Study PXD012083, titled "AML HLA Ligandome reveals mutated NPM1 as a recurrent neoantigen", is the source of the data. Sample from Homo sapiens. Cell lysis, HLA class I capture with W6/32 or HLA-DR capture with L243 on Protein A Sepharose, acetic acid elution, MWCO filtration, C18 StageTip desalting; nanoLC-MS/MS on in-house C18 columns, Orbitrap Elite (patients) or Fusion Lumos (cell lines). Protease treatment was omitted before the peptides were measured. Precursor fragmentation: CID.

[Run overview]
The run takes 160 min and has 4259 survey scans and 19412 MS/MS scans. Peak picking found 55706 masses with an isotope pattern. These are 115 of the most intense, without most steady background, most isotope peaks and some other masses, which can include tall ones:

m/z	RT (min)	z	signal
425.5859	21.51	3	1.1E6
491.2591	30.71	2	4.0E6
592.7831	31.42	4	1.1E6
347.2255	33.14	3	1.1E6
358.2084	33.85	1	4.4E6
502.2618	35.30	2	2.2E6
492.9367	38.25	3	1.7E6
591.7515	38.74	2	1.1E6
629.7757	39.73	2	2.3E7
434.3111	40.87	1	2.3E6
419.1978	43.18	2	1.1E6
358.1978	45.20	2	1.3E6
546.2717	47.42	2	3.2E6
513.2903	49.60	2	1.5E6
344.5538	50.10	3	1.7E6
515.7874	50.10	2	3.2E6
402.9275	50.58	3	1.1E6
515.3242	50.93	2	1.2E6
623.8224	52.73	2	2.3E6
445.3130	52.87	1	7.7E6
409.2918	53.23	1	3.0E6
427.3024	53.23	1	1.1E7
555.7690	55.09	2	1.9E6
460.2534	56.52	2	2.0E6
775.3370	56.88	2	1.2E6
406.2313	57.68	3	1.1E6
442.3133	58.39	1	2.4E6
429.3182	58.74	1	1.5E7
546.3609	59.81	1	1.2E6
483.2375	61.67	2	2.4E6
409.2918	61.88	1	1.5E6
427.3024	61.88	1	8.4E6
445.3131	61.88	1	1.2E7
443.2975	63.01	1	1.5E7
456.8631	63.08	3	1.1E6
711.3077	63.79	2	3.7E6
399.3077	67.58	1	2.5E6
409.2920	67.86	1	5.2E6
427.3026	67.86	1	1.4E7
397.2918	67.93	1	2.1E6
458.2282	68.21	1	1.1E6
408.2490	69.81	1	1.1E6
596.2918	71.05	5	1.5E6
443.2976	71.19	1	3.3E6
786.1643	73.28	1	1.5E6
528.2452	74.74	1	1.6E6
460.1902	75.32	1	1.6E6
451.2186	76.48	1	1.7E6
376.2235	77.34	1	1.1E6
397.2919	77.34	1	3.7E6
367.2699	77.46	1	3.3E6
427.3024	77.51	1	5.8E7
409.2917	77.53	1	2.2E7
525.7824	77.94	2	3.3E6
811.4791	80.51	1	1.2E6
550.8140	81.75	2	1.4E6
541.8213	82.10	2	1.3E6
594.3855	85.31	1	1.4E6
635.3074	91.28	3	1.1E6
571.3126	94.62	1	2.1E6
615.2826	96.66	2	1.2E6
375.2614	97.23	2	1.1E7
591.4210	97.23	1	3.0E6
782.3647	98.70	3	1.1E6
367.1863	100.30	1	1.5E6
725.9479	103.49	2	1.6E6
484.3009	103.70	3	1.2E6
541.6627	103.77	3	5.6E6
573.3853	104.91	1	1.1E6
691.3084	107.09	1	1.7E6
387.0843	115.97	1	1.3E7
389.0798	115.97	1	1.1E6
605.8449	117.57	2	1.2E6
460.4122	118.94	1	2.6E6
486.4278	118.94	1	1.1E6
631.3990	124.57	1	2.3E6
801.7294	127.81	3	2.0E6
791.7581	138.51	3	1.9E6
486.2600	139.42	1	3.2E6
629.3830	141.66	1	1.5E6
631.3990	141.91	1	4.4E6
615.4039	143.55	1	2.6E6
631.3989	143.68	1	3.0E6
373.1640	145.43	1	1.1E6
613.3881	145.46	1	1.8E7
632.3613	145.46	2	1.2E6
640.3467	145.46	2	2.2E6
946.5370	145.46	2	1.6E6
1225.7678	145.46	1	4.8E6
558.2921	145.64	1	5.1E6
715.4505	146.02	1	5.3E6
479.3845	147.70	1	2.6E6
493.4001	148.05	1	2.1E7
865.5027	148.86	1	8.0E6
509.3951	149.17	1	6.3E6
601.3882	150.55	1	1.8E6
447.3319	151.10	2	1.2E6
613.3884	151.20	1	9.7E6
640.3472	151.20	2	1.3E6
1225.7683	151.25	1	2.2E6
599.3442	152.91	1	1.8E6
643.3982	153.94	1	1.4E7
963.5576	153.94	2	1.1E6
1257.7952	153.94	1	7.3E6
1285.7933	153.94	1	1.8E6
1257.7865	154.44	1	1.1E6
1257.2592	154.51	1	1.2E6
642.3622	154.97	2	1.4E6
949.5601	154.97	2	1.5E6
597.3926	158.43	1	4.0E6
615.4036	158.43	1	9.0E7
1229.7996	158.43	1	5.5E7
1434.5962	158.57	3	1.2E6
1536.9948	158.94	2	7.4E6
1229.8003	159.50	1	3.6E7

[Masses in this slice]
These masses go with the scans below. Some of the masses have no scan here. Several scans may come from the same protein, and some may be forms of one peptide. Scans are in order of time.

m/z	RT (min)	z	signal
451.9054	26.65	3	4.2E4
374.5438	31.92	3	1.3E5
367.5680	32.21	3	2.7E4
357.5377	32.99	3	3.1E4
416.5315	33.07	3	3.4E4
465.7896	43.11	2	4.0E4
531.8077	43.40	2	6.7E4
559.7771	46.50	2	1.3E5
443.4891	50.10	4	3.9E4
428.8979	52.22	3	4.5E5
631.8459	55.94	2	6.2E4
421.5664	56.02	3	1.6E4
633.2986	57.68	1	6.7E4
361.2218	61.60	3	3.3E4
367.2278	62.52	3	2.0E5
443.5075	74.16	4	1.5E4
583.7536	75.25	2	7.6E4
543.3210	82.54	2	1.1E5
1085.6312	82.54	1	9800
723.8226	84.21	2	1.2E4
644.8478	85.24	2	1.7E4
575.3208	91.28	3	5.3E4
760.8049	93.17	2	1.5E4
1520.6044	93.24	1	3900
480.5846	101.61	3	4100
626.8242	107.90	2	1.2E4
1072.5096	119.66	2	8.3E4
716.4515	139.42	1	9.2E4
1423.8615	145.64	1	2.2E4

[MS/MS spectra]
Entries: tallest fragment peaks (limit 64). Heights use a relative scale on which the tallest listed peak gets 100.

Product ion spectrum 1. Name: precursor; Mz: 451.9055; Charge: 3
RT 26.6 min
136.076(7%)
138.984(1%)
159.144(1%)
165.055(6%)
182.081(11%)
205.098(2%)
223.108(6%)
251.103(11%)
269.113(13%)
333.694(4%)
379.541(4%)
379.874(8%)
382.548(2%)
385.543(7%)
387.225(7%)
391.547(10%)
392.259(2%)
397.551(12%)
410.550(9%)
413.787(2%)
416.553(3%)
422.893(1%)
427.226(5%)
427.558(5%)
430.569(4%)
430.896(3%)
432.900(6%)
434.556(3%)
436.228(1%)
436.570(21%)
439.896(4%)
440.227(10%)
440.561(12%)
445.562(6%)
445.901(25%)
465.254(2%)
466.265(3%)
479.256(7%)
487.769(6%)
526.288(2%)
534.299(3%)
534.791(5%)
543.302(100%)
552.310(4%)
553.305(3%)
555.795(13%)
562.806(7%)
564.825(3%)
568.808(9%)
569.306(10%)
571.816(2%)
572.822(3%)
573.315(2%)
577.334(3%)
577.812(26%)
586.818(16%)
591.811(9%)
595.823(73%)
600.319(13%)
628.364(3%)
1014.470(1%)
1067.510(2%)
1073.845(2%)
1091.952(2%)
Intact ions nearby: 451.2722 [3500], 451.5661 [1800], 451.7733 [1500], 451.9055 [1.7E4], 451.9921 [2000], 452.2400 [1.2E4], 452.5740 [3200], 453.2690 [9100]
Call: GPGARARYQKSY
Probability: 0.99
Other contenders: none
From: Small ribosomal subunit protein uS9 (RPS16, P62249)
Matched peaks: 136.076: Imm-Y | 182.081: y1+ | 251.103: y2-H2O+ | 269.113: y2+ | 333.694: b7++ | 432.900: y11+++ | 445.901: precursor-H2O+++ | 479.256: b9++ | 534.299: b10-H2O++ | 534.791: b10-NH3++ | 543.302: b10++ | 562.806: y9-H2O++ | 577.812: b11-H2O++ | 586.818: b11++ | 591.811: y10-NH3++ | 600.319: y10++

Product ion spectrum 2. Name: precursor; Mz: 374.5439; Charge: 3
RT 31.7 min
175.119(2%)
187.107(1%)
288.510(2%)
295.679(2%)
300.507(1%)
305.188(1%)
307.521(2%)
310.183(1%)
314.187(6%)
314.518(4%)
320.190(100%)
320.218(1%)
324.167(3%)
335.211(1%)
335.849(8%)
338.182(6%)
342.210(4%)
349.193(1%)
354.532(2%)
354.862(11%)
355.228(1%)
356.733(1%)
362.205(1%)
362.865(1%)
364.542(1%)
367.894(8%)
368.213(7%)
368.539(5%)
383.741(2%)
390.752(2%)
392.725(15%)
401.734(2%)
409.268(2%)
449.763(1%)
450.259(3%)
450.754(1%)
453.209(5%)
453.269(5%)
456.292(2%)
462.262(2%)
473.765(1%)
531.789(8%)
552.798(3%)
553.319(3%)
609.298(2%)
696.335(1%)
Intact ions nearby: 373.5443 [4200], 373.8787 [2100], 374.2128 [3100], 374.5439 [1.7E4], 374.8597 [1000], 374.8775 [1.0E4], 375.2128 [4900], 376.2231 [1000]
Call: RRISGVDRY
Probability: 0.99
Other contenders: none
From: NADH dehydrogenase [ubiquinone] 1 alpha subcomplex subunit 1 (NDUFA1, O15239)
Matched peaks: 335.211: b6++ | 338.182: y2+ | 368.539: precursor-H2O+++ | 392.725: b7++ | 409.268: b3-NH3+ | 453.209: y3+ | 462.262: b8-NH3++ | 553.319: b5-NH3+ | 609.298: y5+ | 696.335: y6+

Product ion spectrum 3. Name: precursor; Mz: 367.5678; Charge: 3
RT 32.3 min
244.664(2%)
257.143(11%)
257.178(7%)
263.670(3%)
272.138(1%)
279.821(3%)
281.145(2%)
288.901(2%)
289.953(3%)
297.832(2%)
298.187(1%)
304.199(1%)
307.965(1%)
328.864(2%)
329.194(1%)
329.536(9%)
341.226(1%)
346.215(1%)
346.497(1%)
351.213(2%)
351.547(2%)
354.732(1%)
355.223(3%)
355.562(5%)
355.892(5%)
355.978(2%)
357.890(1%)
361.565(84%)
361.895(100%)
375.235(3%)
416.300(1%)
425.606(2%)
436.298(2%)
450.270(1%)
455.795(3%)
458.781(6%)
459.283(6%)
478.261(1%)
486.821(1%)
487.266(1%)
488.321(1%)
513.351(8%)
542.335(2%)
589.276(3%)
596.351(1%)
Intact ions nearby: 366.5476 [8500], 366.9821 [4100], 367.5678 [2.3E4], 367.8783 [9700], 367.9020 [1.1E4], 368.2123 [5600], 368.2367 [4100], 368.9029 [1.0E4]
Call: QKRLSLLRS
Probability: 0.45
Other contenders: QTVRKILSR - 0.10
The evidence is split between these peptides.
Matched peaks (first sequence): 244.664: y4++ | 298.187: b5-H2O++ | 354.732: b6-H2O++ | 355.223: b6-NH3++ | 361.565: precursor-H2O+++ | 361.895: precursor-NH3+++ | 375.235: y3+ | 486.821: y8++ | 488.321: y4+ | 596.351: b5-NH3+

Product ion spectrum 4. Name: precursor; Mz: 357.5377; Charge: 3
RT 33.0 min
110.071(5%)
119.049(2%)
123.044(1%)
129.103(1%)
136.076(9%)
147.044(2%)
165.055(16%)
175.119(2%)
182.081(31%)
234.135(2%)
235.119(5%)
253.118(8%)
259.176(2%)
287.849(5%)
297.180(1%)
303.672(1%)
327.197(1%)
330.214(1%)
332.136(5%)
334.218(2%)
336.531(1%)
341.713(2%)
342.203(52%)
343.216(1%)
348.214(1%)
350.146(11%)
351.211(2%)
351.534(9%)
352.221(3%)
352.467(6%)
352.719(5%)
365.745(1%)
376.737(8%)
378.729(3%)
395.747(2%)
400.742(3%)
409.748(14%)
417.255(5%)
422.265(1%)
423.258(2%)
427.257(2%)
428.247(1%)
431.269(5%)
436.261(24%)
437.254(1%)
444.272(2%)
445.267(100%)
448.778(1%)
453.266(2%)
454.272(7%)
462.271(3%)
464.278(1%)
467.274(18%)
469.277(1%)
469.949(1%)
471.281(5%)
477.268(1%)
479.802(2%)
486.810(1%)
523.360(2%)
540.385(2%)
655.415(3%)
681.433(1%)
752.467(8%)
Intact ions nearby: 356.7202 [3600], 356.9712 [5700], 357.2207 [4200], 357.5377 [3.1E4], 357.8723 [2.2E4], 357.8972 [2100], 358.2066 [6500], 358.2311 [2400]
Call: HPDKKIVAY
Probability: 0.99
Other contenders: none
From: Ataxin-10 (ATXN10, Q9UBB4)
Matched peaks: 110.071: Imm-H | 136.076: Imm-Y | 182.081: y1+ | 235.119: b2+ | 253.118: y2+ | 303.672: b5++ | 332.136: b3-H2O+ | 350.146: b3+ | 351.211: b6-H2O++ | 351.534: precursor-H2O+++ | 352.719: y6-NH3++ | 400.742: b7-H2O++ | 409.748: b7++ | 436.261: b8-H2O++ | 445.267: b8++ | 467.274: y8++ | 469.277: int. PDKK | 681.433: int. PDKKIV

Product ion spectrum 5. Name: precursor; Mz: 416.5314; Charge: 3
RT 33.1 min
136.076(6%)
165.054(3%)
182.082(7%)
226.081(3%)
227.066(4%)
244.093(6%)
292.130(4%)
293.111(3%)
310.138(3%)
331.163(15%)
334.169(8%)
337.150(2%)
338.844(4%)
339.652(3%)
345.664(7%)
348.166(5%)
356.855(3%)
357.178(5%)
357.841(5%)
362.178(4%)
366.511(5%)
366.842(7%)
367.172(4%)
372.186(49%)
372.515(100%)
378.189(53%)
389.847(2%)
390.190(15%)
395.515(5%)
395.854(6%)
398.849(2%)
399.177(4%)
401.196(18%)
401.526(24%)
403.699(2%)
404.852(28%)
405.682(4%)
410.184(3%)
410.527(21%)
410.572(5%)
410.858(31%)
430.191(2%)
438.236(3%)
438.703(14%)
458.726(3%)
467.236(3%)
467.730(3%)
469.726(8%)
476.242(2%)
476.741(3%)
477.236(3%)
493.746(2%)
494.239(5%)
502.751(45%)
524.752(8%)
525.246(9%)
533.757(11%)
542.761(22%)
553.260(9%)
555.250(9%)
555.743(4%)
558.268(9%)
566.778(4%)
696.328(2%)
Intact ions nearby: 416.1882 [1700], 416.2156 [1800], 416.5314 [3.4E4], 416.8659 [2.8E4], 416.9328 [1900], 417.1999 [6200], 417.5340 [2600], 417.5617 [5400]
Call: DQKWHDKQY
Probability: 0.99
Other contenders: none
From: Small ribosomal subunit protein uS12 (RPS23, P62266)
Matched peaks: 136.076: Imm-Y | 182.082: y1+ | 226.081: b2-H2O+ | 227.066: b2-NH3+ | 244.093: b2+ | 292.130: y2-H2O+ | 293.111: y2-NH3+ | 310.138: y2+ | 337.150: y5-NH3++ | 339.652: b5-NH3++ | 345.664: y5++ | 348.166: b5++ | 372.186: b3+ | 378.189: y8+++ | 405.682: b6++ | 410.527: precursor-H2O+++ | 410.858: precursor-NH3+++ | 430.191: y6-NH3++ | 438.236: y3+ | 438.703: y6++ | 469.726: b7++ | 493.746: y7-H2O++ | 494.239: y7-NH3++ | 502.751: y7++ | 524.752: b8-H2O++ | 525.246: b8-NH3++ | 533.757: b8++ | 553.260: y4+ | 558.268: b4+ | 566.778: y8++

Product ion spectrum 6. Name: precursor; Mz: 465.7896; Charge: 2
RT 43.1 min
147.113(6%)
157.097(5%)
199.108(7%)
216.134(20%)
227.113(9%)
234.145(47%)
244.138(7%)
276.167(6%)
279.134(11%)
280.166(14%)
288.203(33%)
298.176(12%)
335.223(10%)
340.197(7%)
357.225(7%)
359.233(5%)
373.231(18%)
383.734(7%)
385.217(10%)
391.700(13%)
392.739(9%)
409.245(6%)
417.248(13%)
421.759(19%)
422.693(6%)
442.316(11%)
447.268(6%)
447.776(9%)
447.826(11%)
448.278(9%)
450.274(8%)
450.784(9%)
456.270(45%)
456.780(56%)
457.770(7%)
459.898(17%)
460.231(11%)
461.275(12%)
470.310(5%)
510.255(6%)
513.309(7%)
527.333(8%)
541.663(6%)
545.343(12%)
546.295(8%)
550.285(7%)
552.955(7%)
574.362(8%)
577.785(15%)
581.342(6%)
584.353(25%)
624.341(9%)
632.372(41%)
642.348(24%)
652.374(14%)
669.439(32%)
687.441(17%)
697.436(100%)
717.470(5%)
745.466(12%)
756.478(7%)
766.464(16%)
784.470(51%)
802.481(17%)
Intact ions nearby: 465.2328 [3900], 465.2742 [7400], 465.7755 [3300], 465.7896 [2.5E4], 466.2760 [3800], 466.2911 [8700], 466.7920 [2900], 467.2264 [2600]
Call: SRLIGGISK
Probability: 0.99
Other contenders: none
From: Major facilitator superfamily domain-containing protein 10 (MFSD10, Q14728)
Matched peaks: 147.113: y1+ | 216.134: y2-H2O+ | 227.113: b2-NH3+ | 234.145: y2+ | 244.138: b2+ | 335.223: y7-H2O++ | 340.197: b3-NH3+ | 357.225: b3+ | 383.734: b8-H2O++ | 392.739: b8++ | 442.316: a4+ | 456.780: precursor-H2O++ | 461.275: y5+ | 470.310: b4+ | 527.333: b5+ | 574.362: y6+ | 584.353: b6+ | 669.439: y7-H2O+ | 687.441: y7+ | 697.436: b7+ | 756.478: a8+ | 766.464: b8-H2O+ | 784.470: b8+

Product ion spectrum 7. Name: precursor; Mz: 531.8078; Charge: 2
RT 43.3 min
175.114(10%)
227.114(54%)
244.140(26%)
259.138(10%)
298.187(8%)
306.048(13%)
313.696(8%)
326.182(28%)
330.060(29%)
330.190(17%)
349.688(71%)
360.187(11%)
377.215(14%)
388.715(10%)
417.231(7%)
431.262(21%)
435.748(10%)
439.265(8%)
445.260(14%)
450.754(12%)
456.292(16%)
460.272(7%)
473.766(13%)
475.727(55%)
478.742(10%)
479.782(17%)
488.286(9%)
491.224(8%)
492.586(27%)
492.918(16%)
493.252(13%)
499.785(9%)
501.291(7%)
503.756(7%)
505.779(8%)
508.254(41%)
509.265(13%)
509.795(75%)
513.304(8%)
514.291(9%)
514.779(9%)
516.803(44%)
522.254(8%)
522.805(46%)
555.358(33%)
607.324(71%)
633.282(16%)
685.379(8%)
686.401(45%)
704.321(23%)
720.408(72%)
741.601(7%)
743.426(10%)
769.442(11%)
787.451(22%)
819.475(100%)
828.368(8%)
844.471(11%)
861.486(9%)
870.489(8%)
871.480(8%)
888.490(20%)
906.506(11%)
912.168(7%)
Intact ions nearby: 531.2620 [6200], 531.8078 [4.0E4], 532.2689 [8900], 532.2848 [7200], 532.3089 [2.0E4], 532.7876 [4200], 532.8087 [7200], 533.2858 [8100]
Call: SRVIVMTTR
Probability: 0.99
Other contenders: none
From: Tyrosine-protein phosphatase non-receptor type 6 (PTPN6, P29350)
Matched peaks: 227.114: b2-NH3+ | 244.140: b2+ | 259.138: y2-NH3+ | 326.182: b3-NH3+ | 360.187: y3-NH3+ | 377.215: y3+ | 435.748: b8-H2O++ | 439.265: b4-NH3+ | 456.292: b4+ | 479.782: y8-NH3++ | 488.286: y8++ | 491.224: y4-NH3+ | 508.254: y4+ | 522.805: precursor-H2O++ | 555.358: b5+ | 607.324: y5+ | 686.401: b6+ | 720.408: y6+ | 769.442: b7-H2O+ | 787.451: b7+ | 819.475: y7+ | 870.489: b8-H2O+ | 871.480: b8-NH3+ | 888.490: b8+

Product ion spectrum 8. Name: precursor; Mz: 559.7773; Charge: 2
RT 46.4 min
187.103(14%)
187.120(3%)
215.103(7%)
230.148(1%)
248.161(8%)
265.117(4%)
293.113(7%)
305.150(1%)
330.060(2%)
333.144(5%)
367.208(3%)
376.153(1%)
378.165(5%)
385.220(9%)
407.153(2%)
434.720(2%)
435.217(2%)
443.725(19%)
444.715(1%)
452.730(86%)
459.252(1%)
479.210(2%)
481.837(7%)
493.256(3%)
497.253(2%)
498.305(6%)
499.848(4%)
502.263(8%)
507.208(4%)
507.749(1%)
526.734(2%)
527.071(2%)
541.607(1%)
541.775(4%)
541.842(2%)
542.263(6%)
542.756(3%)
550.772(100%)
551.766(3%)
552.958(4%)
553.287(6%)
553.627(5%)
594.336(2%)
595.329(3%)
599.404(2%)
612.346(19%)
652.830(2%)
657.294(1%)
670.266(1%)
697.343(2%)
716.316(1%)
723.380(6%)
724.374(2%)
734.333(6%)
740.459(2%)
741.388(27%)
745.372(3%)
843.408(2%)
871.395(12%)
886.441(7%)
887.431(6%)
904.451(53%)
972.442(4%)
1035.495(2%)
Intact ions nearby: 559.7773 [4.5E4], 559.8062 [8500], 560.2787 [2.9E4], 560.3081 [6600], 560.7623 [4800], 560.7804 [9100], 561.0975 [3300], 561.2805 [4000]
Call: DVYENLHTK
Probability: 0.99
Other contenders: none
From: Tyrosine-protein phosphatase non-receptor type 6 (PTPN6, P29350)
Matched peaks: 215.103: b2+ | 230.148: y2-H2O+ | 248.161: y2+ | 265.117: int. YE-CO | 293.113: int. YE | 367.208: y3-H2O+ | 378.165: b3+ | 385.220: y3+ | 407.153: int. YEN | 443.725: y7-H2O++ | 452.730: y7++ | 479.210: a4+ | 493.256: y8-H2O++ | 498.305: y4+ | 502.263: y8++ | 507.208: b4+ | 550.772: precursor-H2O++ | 594.336: y5-H2O+ | 612.346: y5+ | 723.380: y6-H2O+ | 734.333: b6+ | 741.388: y6+ | 871.395: b7+ | 886.441: y7-H2O+ | 887.431: y7-NH3+ | 904.451: y7+ | 972.442: b8+

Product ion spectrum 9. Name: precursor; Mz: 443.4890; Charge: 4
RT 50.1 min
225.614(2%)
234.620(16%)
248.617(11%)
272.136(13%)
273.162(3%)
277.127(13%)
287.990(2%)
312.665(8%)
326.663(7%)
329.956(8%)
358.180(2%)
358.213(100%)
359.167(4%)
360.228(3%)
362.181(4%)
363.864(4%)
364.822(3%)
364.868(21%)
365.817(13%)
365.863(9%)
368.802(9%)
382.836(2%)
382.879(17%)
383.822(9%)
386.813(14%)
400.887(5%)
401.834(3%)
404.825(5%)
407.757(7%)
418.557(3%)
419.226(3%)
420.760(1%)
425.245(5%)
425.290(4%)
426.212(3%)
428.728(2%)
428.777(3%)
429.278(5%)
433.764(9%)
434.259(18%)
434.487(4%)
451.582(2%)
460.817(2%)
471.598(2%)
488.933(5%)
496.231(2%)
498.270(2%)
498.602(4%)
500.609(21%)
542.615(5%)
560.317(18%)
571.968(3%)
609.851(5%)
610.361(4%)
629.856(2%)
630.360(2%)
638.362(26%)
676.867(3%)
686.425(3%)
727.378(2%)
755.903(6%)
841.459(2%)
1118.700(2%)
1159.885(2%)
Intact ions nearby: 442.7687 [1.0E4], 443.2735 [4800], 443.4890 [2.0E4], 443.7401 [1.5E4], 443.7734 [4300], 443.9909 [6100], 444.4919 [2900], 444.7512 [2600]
Call: RDSHGVAQVRFVTGNK
Probability: 0.99
Other contenders: none
From: Small ribosomal subunit protein uS15 (RPS13, P62277)
Matched peaks: 248.617: b4++ | 272.136: b2+ | 277.127: b5++ | 326.663: b6++ | 359.167: b3+ | 362.181: b7++ | 418.557: b11+++ | 419.226: y4+ | 426.212: b8++ | 451.582: b12+++ | 471.598: y13+++ | 496.231: b4+ | 500.609: y14+++ | 560.317: y10++ | 609.851: y11++ | 629.856: y12-NH3++ | 630.360: y12-NH3++ M+1 | 638.362: y12++ | 676.867: b12++ | 727.378: b13++ | 755.903: b14++

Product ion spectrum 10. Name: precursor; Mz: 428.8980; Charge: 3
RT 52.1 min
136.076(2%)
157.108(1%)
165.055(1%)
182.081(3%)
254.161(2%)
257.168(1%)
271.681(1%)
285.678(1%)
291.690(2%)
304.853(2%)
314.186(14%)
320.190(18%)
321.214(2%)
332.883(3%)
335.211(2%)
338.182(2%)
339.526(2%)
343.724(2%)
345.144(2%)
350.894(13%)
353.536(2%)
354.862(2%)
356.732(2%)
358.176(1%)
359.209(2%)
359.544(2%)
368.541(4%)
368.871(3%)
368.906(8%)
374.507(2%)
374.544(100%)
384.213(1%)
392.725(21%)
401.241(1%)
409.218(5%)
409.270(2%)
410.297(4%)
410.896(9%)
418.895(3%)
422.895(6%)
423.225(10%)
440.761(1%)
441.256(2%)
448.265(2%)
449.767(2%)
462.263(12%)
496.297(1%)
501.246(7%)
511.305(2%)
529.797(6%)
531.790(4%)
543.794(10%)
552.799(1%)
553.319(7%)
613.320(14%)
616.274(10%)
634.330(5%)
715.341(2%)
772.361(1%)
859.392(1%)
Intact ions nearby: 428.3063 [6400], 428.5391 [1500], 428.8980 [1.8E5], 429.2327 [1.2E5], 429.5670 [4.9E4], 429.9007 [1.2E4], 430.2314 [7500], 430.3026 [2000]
Against scan 2, this peptide measures about 163.06 Da heavier. The peaks in common include scan 2's b6++ and b7++. Moved by the same mass: scan 2's y2+ to 501.246 (y3+ here), y3+ to 616.274 (y4+ here), y5+ to 772.361 (y6+ here), y6+ to 859.392 (y7+ here).
Call: RRISGVDRYY
Probability: 0.99
Other contenders: none
From: NADH dehydrogenase [ubiquinone] 1 alpha subcomplex subunit 1 (NDUFA1, O15239)
Matched peaks: 136.076: Imm-Y | 157.108: b2++ | 182.081: y1+ | 257.168: b4++ | 285.678: b5++ | 335.211: b6++ | 345.144: y2+ | 358.176: y5++ | 384.213: b7-NH3++ | 392.725: b7++ | 409.270: b3-NH3+ | 422.895: precursor-H2O+++ | 423.225: precursor-NH3+++ | 462.263: b8-NH3++ | 496.297: b4-NH3+ | 501.246: y3+ | 543.794: b9-NH3++ | 553.319: b5-NH3+ | 616.274: y4+ | 715.341: y5+ | 772.361: y6+ | 859.392: y7+

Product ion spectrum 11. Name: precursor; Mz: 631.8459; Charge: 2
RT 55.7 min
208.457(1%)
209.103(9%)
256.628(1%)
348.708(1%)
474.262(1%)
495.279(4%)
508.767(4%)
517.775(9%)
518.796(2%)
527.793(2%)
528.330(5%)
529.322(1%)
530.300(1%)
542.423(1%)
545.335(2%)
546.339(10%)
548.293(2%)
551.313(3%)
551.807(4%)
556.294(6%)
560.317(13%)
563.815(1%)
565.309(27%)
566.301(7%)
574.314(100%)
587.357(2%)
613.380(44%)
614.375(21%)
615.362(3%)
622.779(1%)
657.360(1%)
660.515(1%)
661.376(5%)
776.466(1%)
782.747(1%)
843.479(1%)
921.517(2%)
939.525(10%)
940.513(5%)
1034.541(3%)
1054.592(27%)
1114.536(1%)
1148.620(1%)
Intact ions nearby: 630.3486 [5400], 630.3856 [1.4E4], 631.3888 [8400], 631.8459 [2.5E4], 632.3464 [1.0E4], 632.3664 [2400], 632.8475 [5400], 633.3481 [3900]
Call: HAPGKGLSQSALP
Probability: 0.90
Other contenders: none
From: Small ribosomal subunit protein uS15 (RPS13, P62277)
Matched peaks: 209.103: b2+ | 508.767: b11-H2O++ | 517.775: b11++ | 518.796: y11-H2O++ | 527.793: y11++ | 548.293: b6+ | 565.309: b12-H2O++ | 574.314: b12++ | 661.376: b7+ | 939.525: y10-H2O+ | 940.513: y10-NH3+ | 1034.541: b11+ | 1054.592: y11+

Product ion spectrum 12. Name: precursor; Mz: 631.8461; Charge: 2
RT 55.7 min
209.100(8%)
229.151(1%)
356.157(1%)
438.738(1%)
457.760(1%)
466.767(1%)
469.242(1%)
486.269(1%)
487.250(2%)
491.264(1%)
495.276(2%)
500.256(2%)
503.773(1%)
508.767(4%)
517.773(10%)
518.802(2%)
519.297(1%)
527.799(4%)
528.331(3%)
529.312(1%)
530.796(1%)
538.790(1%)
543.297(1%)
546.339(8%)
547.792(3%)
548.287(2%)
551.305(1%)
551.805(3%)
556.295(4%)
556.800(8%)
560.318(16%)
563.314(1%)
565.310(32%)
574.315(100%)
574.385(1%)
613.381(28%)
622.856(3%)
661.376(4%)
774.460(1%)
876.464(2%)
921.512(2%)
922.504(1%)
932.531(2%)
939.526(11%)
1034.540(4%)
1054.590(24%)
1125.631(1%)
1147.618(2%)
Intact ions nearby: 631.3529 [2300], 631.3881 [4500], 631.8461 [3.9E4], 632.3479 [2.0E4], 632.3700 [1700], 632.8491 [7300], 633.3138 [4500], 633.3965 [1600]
The same precursor as scan 11 and at about the same time. The peaks in common include that scan's b2+, b6+, b7+, b11+, b11++, b12++, y11+ and y11++.
Call: HAPGKGLSQSALP
Probability: 0.99
Other contenders: none
From: Small ribosomal subunit protein uS15 (RPS13, P62277)
Matched peaks: 209.100: b2+ | 229.151: y2+ | 438.738: b9++ | 491.264: b5+ | 508.767: b11-H2O++ | 517.773: b11++ | 518.802: y11-H2O++ | 527.799: y11++ | 548.287: b6+ | 563.314: y12++ | 565.310: b12-H2O++ | 574.315: b12++ | 661.376: b7+ | 876.464: b9+ | 939.526: y10-H2O+ | 1034.540: b11+ | 1054.590: y11+ | 1125.631: y12+ | 1147.618: b12+

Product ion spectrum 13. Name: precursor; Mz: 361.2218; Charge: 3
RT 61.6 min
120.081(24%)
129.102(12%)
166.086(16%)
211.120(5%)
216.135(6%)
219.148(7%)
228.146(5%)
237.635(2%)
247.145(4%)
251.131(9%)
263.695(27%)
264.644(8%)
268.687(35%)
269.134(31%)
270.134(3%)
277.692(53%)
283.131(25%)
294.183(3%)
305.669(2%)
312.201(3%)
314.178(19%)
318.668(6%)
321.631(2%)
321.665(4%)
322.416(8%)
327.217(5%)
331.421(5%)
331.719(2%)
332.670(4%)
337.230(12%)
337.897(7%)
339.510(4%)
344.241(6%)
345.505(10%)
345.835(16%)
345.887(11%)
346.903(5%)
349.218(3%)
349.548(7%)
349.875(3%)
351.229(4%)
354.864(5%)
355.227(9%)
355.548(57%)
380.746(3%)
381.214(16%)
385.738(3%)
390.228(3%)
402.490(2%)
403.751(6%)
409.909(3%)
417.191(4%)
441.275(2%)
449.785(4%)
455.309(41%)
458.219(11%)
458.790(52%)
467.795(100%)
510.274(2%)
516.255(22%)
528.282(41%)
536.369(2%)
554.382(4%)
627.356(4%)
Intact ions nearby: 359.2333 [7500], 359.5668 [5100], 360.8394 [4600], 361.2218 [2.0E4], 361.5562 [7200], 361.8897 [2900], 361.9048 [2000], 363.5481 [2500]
Call: ARVKVFSKF
Probability: 0.99
Other contenders: none
From: Zinc finger protein 721 (ZNF721, Q8TF20)
Matched peaks: 120.081: Imm-F | 166.086: y1+ | 211.120: b2-NH3+ | 216.135: int. SK | 219.148: int. VF-CO | 228.146: b2+ | 247.145: int. VF | 264.644: y4++ | 268.687: b5-H2O++ | 277.692: b5++ | 294.183: y2+ | 305.669: y5-NH3++ | 314.178: y5++ | 327.217: b3+ | 351.229: b6++ | 355.548: precursor-NH3+++ | 381.214: y3+ | 385.738: b7-H2O++ | 449.785: b8-H2O++ | 455.309: b4+ | 458.790: b8++ | 510.274: y4-H2O+ | 528.282: y4+ | 536.369: b5-H2O+ | 554.382: b5+ | 627.356: y5+

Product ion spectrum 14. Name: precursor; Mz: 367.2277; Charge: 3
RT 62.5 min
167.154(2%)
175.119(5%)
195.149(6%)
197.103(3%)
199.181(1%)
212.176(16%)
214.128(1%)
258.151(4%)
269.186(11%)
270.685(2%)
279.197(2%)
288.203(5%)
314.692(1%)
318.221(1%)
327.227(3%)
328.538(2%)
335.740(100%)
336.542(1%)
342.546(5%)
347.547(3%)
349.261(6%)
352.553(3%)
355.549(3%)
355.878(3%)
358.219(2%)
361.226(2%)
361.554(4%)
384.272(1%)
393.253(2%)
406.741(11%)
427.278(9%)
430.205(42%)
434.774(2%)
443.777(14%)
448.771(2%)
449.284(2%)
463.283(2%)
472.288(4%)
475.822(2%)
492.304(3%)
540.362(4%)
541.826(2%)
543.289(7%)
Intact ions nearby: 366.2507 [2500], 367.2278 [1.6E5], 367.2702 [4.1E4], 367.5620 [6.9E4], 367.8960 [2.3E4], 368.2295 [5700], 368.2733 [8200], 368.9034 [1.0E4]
Call: GRTDLLRLR
Probability: 0.99
Other contenders: none
From: DNA-dependent protein kinase catalytic subunit (PRKDC, P78527)
Matched peaks: 175.119: y1+ | 197.103: b2-NH3+ | 214.128: b2+ | 270.685: y4-NH3++ | 279.197: y4++ | 288.203: y2+ | 327.227: y5-NH3++ | 335.740: y5++ | 361.226: precursor-H2O+++ | 361.554: precursor-NH3+++ | 393.253: y6++ | 406.741: b7++ | 427.278: y3-NH3+ | 430.205: b4+ | 434.774: y7-H2O++ | 443.777: y7++ | 463.283: b8++ | 540.362: y4-NH3+ | 543.289: b5+

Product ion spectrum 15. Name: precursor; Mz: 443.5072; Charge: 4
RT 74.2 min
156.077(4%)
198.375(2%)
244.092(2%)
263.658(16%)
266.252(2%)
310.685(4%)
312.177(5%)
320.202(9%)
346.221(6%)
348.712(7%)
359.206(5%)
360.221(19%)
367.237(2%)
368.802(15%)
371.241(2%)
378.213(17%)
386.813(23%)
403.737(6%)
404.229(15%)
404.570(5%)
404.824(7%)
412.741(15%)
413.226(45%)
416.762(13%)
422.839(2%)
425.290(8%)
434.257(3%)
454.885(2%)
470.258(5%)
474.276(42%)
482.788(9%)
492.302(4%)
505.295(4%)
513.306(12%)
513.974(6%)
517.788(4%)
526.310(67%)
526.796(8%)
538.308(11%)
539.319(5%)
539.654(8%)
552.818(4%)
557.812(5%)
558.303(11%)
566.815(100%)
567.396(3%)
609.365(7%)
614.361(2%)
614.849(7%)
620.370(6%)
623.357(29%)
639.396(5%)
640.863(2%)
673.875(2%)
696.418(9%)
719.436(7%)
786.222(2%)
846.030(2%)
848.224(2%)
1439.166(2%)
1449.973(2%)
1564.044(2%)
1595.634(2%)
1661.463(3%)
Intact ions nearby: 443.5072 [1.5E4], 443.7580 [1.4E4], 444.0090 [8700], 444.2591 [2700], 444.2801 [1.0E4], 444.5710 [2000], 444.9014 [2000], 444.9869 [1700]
Call: HRVVGAVIDQGLITRH
Probability: 0.99
Other contenders: none
From: Uncharacterized protein C11orf98 (C11orf98, E9PRG8)
Matched peaks: 156.077: y1+ | 244.092: int. DQ | 263.658: y4++ | 310.685: b6++ | 312.177: y2+ | 320.202: y5++ | 348.712: y6++ | 359.206: b10+++ | 360.221: b7++ | 371.241: int. ITR | 378.213: b11+++ | 403.737: y7-H2O++ | 404.229: y7-NH3++ | 412.741: y7++ | 413.226: y3+ | 416.762: b8++ | 470.258: y8++ | 474.276: b9++ | 492.302: b4+ | 517.788: y9-H2O++ | 526.310: y4+ | 526.796: y9++ | 538.308: b10++ | 539.319: b15+++ | 539.654: b15+++ M+1 | 557.812: b11-H2O++ | 558.303: b11-NH3++ | 566.815: b11++ | 614.361: b12-H2O++ | 614.849: b12-NH3++ | 620.370: b6+ | 623.357: b12++ | 639.396: y5+ | 696.418: y6+ | 719.436: b7+

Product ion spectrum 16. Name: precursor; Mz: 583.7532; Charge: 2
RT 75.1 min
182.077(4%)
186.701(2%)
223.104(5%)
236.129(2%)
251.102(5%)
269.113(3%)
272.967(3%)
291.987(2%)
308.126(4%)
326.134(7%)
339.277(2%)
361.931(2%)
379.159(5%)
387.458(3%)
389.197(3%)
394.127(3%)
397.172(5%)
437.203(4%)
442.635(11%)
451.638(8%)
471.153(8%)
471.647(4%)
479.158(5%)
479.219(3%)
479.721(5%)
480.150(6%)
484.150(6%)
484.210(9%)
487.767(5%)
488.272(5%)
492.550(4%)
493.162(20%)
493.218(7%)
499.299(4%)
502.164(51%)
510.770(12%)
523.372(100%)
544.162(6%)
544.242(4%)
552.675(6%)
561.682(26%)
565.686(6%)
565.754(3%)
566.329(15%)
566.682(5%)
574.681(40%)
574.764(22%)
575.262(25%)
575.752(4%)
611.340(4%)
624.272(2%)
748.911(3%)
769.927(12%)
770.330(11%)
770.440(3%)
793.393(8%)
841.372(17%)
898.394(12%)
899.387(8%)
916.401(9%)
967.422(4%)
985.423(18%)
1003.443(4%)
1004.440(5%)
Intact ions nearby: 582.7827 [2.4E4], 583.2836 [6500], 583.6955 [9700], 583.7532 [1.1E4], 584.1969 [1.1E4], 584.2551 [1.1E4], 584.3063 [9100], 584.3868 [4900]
Call: YSDKEFAGSY
Probability: 0.99
Other contenders: none
From: TBC1 domain family member 9 (TBC1D9, Q6ZT07)
Matched peaks: 223.104: a2+ | 251.102: b2+ | 269.113: y2+ | 308.126: y3-H2O+ | 326.134: y3+ | 379.159: y4-H2O+ | 397.172: y4+ | 484.210: b9-H2O++ | 493.218: b9++ | 544.242: y5+ | 770.330: b6+ | 841.372: b7+ | 898.394: b8+ | 899.387: y8-NH3+ | 916.401: y8+ | 967.422: b9-H2O+ | 985.423: b9+ | 1003.443: y9+

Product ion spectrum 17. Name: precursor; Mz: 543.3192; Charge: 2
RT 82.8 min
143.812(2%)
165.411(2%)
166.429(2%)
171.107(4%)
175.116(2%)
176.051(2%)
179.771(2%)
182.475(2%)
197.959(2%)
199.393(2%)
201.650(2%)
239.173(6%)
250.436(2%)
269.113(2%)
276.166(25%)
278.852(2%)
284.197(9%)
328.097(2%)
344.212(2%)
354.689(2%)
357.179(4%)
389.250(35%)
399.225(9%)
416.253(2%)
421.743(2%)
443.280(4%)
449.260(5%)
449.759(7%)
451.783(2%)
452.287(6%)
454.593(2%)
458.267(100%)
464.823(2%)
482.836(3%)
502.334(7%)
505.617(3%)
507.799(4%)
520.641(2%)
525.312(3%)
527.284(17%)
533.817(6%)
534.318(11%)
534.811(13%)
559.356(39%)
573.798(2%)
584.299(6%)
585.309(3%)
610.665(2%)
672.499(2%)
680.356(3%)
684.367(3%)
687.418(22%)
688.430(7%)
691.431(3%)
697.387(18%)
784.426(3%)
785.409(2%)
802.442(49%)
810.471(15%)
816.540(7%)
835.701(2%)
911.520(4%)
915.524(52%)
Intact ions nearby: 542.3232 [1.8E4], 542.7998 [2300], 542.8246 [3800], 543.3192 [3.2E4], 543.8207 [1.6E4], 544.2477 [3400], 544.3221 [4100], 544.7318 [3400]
Call: AVIDQGLITR
Probability: 0.99
Other contenders: none
From: Uncharacterized protein C11orf98 (C11orf98, E9PRG8)
Matched peaks: 276.166: y2+ | 284.197: b3+ | 344.212: y6++ | 357.179: int. IDQ | 389.250: y3+ | 399.225: b4+ | 449.260: y8-H2O++ | 458.267: y8++ | 502.334: y4+ | 507.799: y9++ | 527.284: b5+ | 534.318: precursor-H2O++ | 534.811: precursor-NH3++ | 559.356: y5+ | 584.299: b6+ | 680.356: b7-NH3+ | 687.418: y6+ | 697.387: b7+ | 784.426: y7-H2O+ | 785.409: y7-NH3+ | 802.442: y7+ | 810.471: b8+ | 911.520: b9+ | 915.524: y8+

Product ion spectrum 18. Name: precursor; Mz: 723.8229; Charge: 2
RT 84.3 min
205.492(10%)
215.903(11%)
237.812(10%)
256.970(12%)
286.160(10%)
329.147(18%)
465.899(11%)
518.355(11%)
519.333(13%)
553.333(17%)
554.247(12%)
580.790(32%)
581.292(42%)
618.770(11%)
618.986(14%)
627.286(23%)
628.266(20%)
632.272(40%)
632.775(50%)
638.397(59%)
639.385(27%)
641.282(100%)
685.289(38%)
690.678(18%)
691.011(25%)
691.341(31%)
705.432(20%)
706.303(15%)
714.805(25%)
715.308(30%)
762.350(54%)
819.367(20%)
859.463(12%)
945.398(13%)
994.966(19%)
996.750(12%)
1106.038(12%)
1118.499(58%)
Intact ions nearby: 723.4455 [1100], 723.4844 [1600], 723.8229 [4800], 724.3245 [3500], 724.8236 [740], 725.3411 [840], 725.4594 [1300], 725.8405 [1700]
Call: GGRSSGPYGGGGQYF
Probability: 0.90
Other contenders: none
From: Heterogeneous nuclear ribonucleoprotein A1 (HNRNPA1, P09651) (or a close relative)
Matched peaks: 329.147: y2+ | 628.266: y6+ | 632.272: b14-H2O++ | 632.775: b14-NH3++ | 641.282: b14++ | 685.289: y7+ | 714.805: precursor-H2O++ | 715.308: precursor-NH3++ | 762.350: b8+ | 819.367: b9+ | 945.398: y9+ | 1118.499: b13+

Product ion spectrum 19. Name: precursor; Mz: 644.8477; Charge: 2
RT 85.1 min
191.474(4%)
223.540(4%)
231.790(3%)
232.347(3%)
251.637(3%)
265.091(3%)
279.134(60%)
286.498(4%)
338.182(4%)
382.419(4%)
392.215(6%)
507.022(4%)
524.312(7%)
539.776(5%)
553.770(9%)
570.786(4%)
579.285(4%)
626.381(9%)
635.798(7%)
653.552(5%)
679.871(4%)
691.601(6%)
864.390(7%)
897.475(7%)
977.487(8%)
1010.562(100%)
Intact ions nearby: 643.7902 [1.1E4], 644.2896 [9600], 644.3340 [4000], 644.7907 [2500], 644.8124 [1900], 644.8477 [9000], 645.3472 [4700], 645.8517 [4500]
Call: APGKGLSQSALPY
Probability: 0.90
Other contenders: none
From: Small ribosomal subunit protein uS15 (RPS13, P62277)
Matched peaks: 279.134: y2+ | 392.215: y3+ | 524.312: b6+ | 897.475: b10+ | 1010.562: b11+

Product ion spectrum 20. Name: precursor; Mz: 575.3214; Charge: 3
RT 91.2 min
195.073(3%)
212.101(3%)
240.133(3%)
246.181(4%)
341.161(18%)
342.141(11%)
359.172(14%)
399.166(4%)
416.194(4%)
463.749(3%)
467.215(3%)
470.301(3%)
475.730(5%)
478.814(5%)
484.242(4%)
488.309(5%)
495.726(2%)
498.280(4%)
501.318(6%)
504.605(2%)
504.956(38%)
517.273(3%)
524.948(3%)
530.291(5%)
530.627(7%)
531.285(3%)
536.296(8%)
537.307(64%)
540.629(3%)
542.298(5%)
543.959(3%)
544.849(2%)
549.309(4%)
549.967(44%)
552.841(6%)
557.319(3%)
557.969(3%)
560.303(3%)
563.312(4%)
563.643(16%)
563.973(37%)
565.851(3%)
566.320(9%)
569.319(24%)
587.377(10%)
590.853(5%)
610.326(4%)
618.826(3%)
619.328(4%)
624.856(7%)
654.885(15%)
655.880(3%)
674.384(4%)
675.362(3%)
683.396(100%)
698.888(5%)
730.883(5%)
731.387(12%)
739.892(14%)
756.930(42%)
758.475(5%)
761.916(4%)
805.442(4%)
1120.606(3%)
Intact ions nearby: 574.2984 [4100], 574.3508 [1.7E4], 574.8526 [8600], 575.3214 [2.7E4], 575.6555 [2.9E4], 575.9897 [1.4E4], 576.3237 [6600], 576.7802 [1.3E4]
Call: NPFGGASHAKGIVLEKV
Probability: 0.99
Other contenders: none
From: Small ribosomal subunit protein uS12 (RPS23, P62266)
Matched peaks: 195.073: b2-NH3+ | 212.101: b2+ | 246.181: y2+ | 341.161: b3-H2O+ | 342.141: b3-NH3+ | 359.172: b3+ | 399.166: b4-NH3+ | 416.194: b4+ | 470.301: y4-H2O+ | 475.730: b10-NH3++ | 478.814: y9++ | 484.242: b10++ | 488.309: y4+ | 504.956: y15+++ | 537.307: y16+++ | 569.319: precursor-H2O+++ | 587.377: y5+ | 590.853: y11++ | 618.826: b13++ | 619.328: b13++ M+1 | 654.885: y13++ | 674.384: y14-H2O++ | 675.362: b14++ | 683.396: y14++ | 730.883: b15-H2O++ | 731.387: b15-NH3++ | 739.892: b15++ | 756.930: y15++

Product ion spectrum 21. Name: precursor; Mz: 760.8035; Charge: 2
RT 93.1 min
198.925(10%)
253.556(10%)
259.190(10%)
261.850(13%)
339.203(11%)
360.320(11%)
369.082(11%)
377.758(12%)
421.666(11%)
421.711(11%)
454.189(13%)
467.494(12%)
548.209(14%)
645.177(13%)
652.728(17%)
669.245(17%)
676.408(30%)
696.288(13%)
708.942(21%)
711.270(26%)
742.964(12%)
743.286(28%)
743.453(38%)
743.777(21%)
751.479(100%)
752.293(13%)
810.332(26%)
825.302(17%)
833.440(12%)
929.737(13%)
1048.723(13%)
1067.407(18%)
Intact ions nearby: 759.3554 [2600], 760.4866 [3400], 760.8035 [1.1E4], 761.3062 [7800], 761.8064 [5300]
Call: NDFGNYNNQSSNF
Probability: 0.90
Other contenders: none
From: Heterogeneous nuclear ribonucleoprotein A1 (HNRNPA1, P09651) (or a close relative)
Matched peaks: 454.189: y4+ | 548.209: b5+ | 696.288: y6+ | 711.270: b6+ | 752.293: precursor-NH3++ | 810.332: y7+ | 825.302: b7+ | 1067.407: b9+

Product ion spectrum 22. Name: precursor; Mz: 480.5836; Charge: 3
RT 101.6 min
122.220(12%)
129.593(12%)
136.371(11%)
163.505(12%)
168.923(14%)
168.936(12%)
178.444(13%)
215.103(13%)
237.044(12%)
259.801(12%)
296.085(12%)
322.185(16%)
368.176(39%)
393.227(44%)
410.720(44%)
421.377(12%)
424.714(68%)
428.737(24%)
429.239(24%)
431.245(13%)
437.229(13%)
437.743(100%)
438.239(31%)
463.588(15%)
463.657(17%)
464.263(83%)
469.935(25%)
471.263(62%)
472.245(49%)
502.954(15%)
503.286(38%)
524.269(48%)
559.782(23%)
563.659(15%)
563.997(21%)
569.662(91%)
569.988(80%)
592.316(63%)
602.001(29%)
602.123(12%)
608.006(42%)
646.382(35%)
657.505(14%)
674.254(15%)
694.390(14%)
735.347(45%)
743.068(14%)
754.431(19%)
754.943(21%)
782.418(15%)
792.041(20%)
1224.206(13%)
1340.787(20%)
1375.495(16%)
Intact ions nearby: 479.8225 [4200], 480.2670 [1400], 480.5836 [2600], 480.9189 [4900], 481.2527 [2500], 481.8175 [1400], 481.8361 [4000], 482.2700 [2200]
Call: SVHDPAGALQAAFR
Probability: 0.90
Other contenders: none
From: Tapasin (TAPBP, O15533)
Matched peaks: 322.185: y2+ | 368.176: b8++ | 393.227: y3+ | 424.714: b9++ | 464.263: y4+ | 524.269: b11++ | 559.782: b12++ | 592.316: y5+ | 735.347: b8+

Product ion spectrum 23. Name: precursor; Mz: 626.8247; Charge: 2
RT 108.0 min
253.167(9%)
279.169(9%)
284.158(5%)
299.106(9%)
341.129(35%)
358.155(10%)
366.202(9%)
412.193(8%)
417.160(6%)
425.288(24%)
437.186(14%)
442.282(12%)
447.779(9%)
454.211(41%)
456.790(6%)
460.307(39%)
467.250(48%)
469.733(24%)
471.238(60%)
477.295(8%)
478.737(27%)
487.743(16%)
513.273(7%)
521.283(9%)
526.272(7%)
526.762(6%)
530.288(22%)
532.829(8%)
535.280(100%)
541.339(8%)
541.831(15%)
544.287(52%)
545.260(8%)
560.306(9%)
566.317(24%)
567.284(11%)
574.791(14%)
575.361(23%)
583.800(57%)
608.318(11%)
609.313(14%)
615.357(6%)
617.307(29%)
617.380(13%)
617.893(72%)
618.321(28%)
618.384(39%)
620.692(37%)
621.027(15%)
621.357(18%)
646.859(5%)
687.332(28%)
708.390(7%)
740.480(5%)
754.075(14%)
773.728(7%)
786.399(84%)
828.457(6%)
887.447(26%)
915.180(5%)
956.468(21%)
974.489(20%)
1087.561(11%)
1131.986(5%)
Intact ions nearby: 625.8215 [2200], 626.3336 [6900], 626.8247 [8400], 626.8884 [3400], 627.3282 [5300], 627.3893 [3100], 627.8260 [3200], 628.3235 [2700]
Call: SAEEKAAVTSLF
Probability: 0.99
Other contenders: none
From: Hemoglobin fetal subunit beta (P02081, Bos taurus) (or a close relative), a common contaminant
Matched peaks: 279.169: y2+ | 366.202: y3+ | 417.160: b4+ | 467.250: y4+ | 478.737: b10-H2O++ | 487.743: b10++ | 535.280: b11-H2O++ | 544.287: b11++ | 545.260: b5+ | 566.317: y5+ | 574.791: y11-NH3++ | 687.332: b7+ | 708.390: y7+ | 786.399: b8+ | 887.447: b9+ | 956.468: b10-H2O+ | 974.489: b10+ | 1087.561: b11+

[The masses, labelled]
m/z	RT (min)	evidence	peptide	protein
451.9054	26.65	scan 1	GPGARARYQKSY	RPS16
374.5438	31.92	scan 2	RRISGVDRY	NDUFA1
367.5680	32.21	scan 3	QKRLSLLRS (only a guess)	-
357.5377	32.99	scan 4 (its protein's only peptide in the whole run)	HPDKKIVAY	ATXN10 (rests on one peptide)
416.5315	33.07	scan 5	DQKWHDKQY	RPS23
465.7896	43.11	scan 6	SRLIGGISK	MFSD10
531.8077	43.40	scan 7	SRVIVMTTR	PTPN6
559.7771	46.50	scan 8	DVYENLHTK	PTPN6
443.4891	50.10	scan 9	RDSHGVAQVRFVTGNK	RPS13
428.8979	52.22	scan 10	RRISGVDRYY	NDUFA1
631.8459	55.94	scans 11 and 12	HAPGKGLSQSALP	RPS13
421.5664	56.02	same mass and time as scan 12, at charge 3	HAPGKGLSQSALP	RPS13
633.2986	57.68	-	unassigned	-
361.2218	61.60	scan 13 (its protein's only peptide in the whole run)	ARVKVFSKF	ZNF721 (rests on one peptide)
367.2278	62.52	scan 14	GRTDLLRLR	PRKDC
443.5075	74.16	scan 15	HRVVGAVIDQGLITRH	C11orf98
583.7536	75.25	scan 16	YSDKEFAGSY	TBC1D9
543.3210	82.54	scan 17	AVIDQGLITR	C11orf98
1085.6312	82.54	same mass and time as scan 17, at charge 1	AVIDQGLITR	C11orf98
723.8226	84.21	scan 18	GGRSSGPYGGGGQYF	HNRNPA1 (or a close relative)
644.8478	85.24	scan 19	APGKGLSQSALPY	RPS13
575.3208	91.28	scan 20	NPFGGASHAKGIVLEKV	RPS23
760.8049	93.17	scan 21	NDFGNYNNQSSNF	HNRNPA1 (or a close relative)
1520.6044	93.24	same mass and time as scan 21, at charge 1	NDFGNYNNQSSNF	HNRNPA1 (or a close relative)
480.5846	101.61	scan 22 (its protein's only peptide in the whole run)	SVHDPAGALQAAFR	TAPBP (rests on one peptide)
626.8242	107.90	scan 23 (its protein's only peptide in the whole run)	SAEEKAAVTSLF	Hemoglobin fetal subunit beta (P02081) of Bos taurus (or a close relative), a contaminant (rests on one peptide)
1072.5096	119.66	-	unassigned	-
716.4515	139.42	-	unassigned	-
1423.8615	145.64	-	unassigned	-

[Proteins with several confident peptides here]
- Scans 2 and 10: 2 peptides of NADH dehydrogenase [ubiquinone] 1 alpha subcomplex subunit 1 (NDUFA1, O15239). These scans cover residues 52-61 of its 70 residues.
- Scans 5 and 20: 2 peptides of Small ribosomal subunit protein uS12 (RPS23, P62266). These scans cover residues 19-27 and 39-55 of its 143 residues.
- Scans 7 and 8: 2 peptides of Tyrosine-protein phosphatase non-receptor type 6 (PTPN6, P29350). These scans cover residues 344-352 and 562-570 of its 595 residues.
- Scans 9, 11, 12 and 19: 3 peptides of Small ribosomal subunit protein uS15 (RPS13, P62277). These scans cover residues 5-18 and 55-70 of its 151 residues.
- Scans 15 and 17: 2 peptides of Uncharacterized protein C11orf98 (C11orf98, E9PRG8). These scans cover residues 34-49 of its 123 residues.
- Scans 18 and 21: 2 peptides of Heterogeneous nuclear ribonucleoprotein A1 (HNRNPA1, P09651). These scans cover residues 313-325 and 334-348 of its 372 residues. Each could also come from a close relative.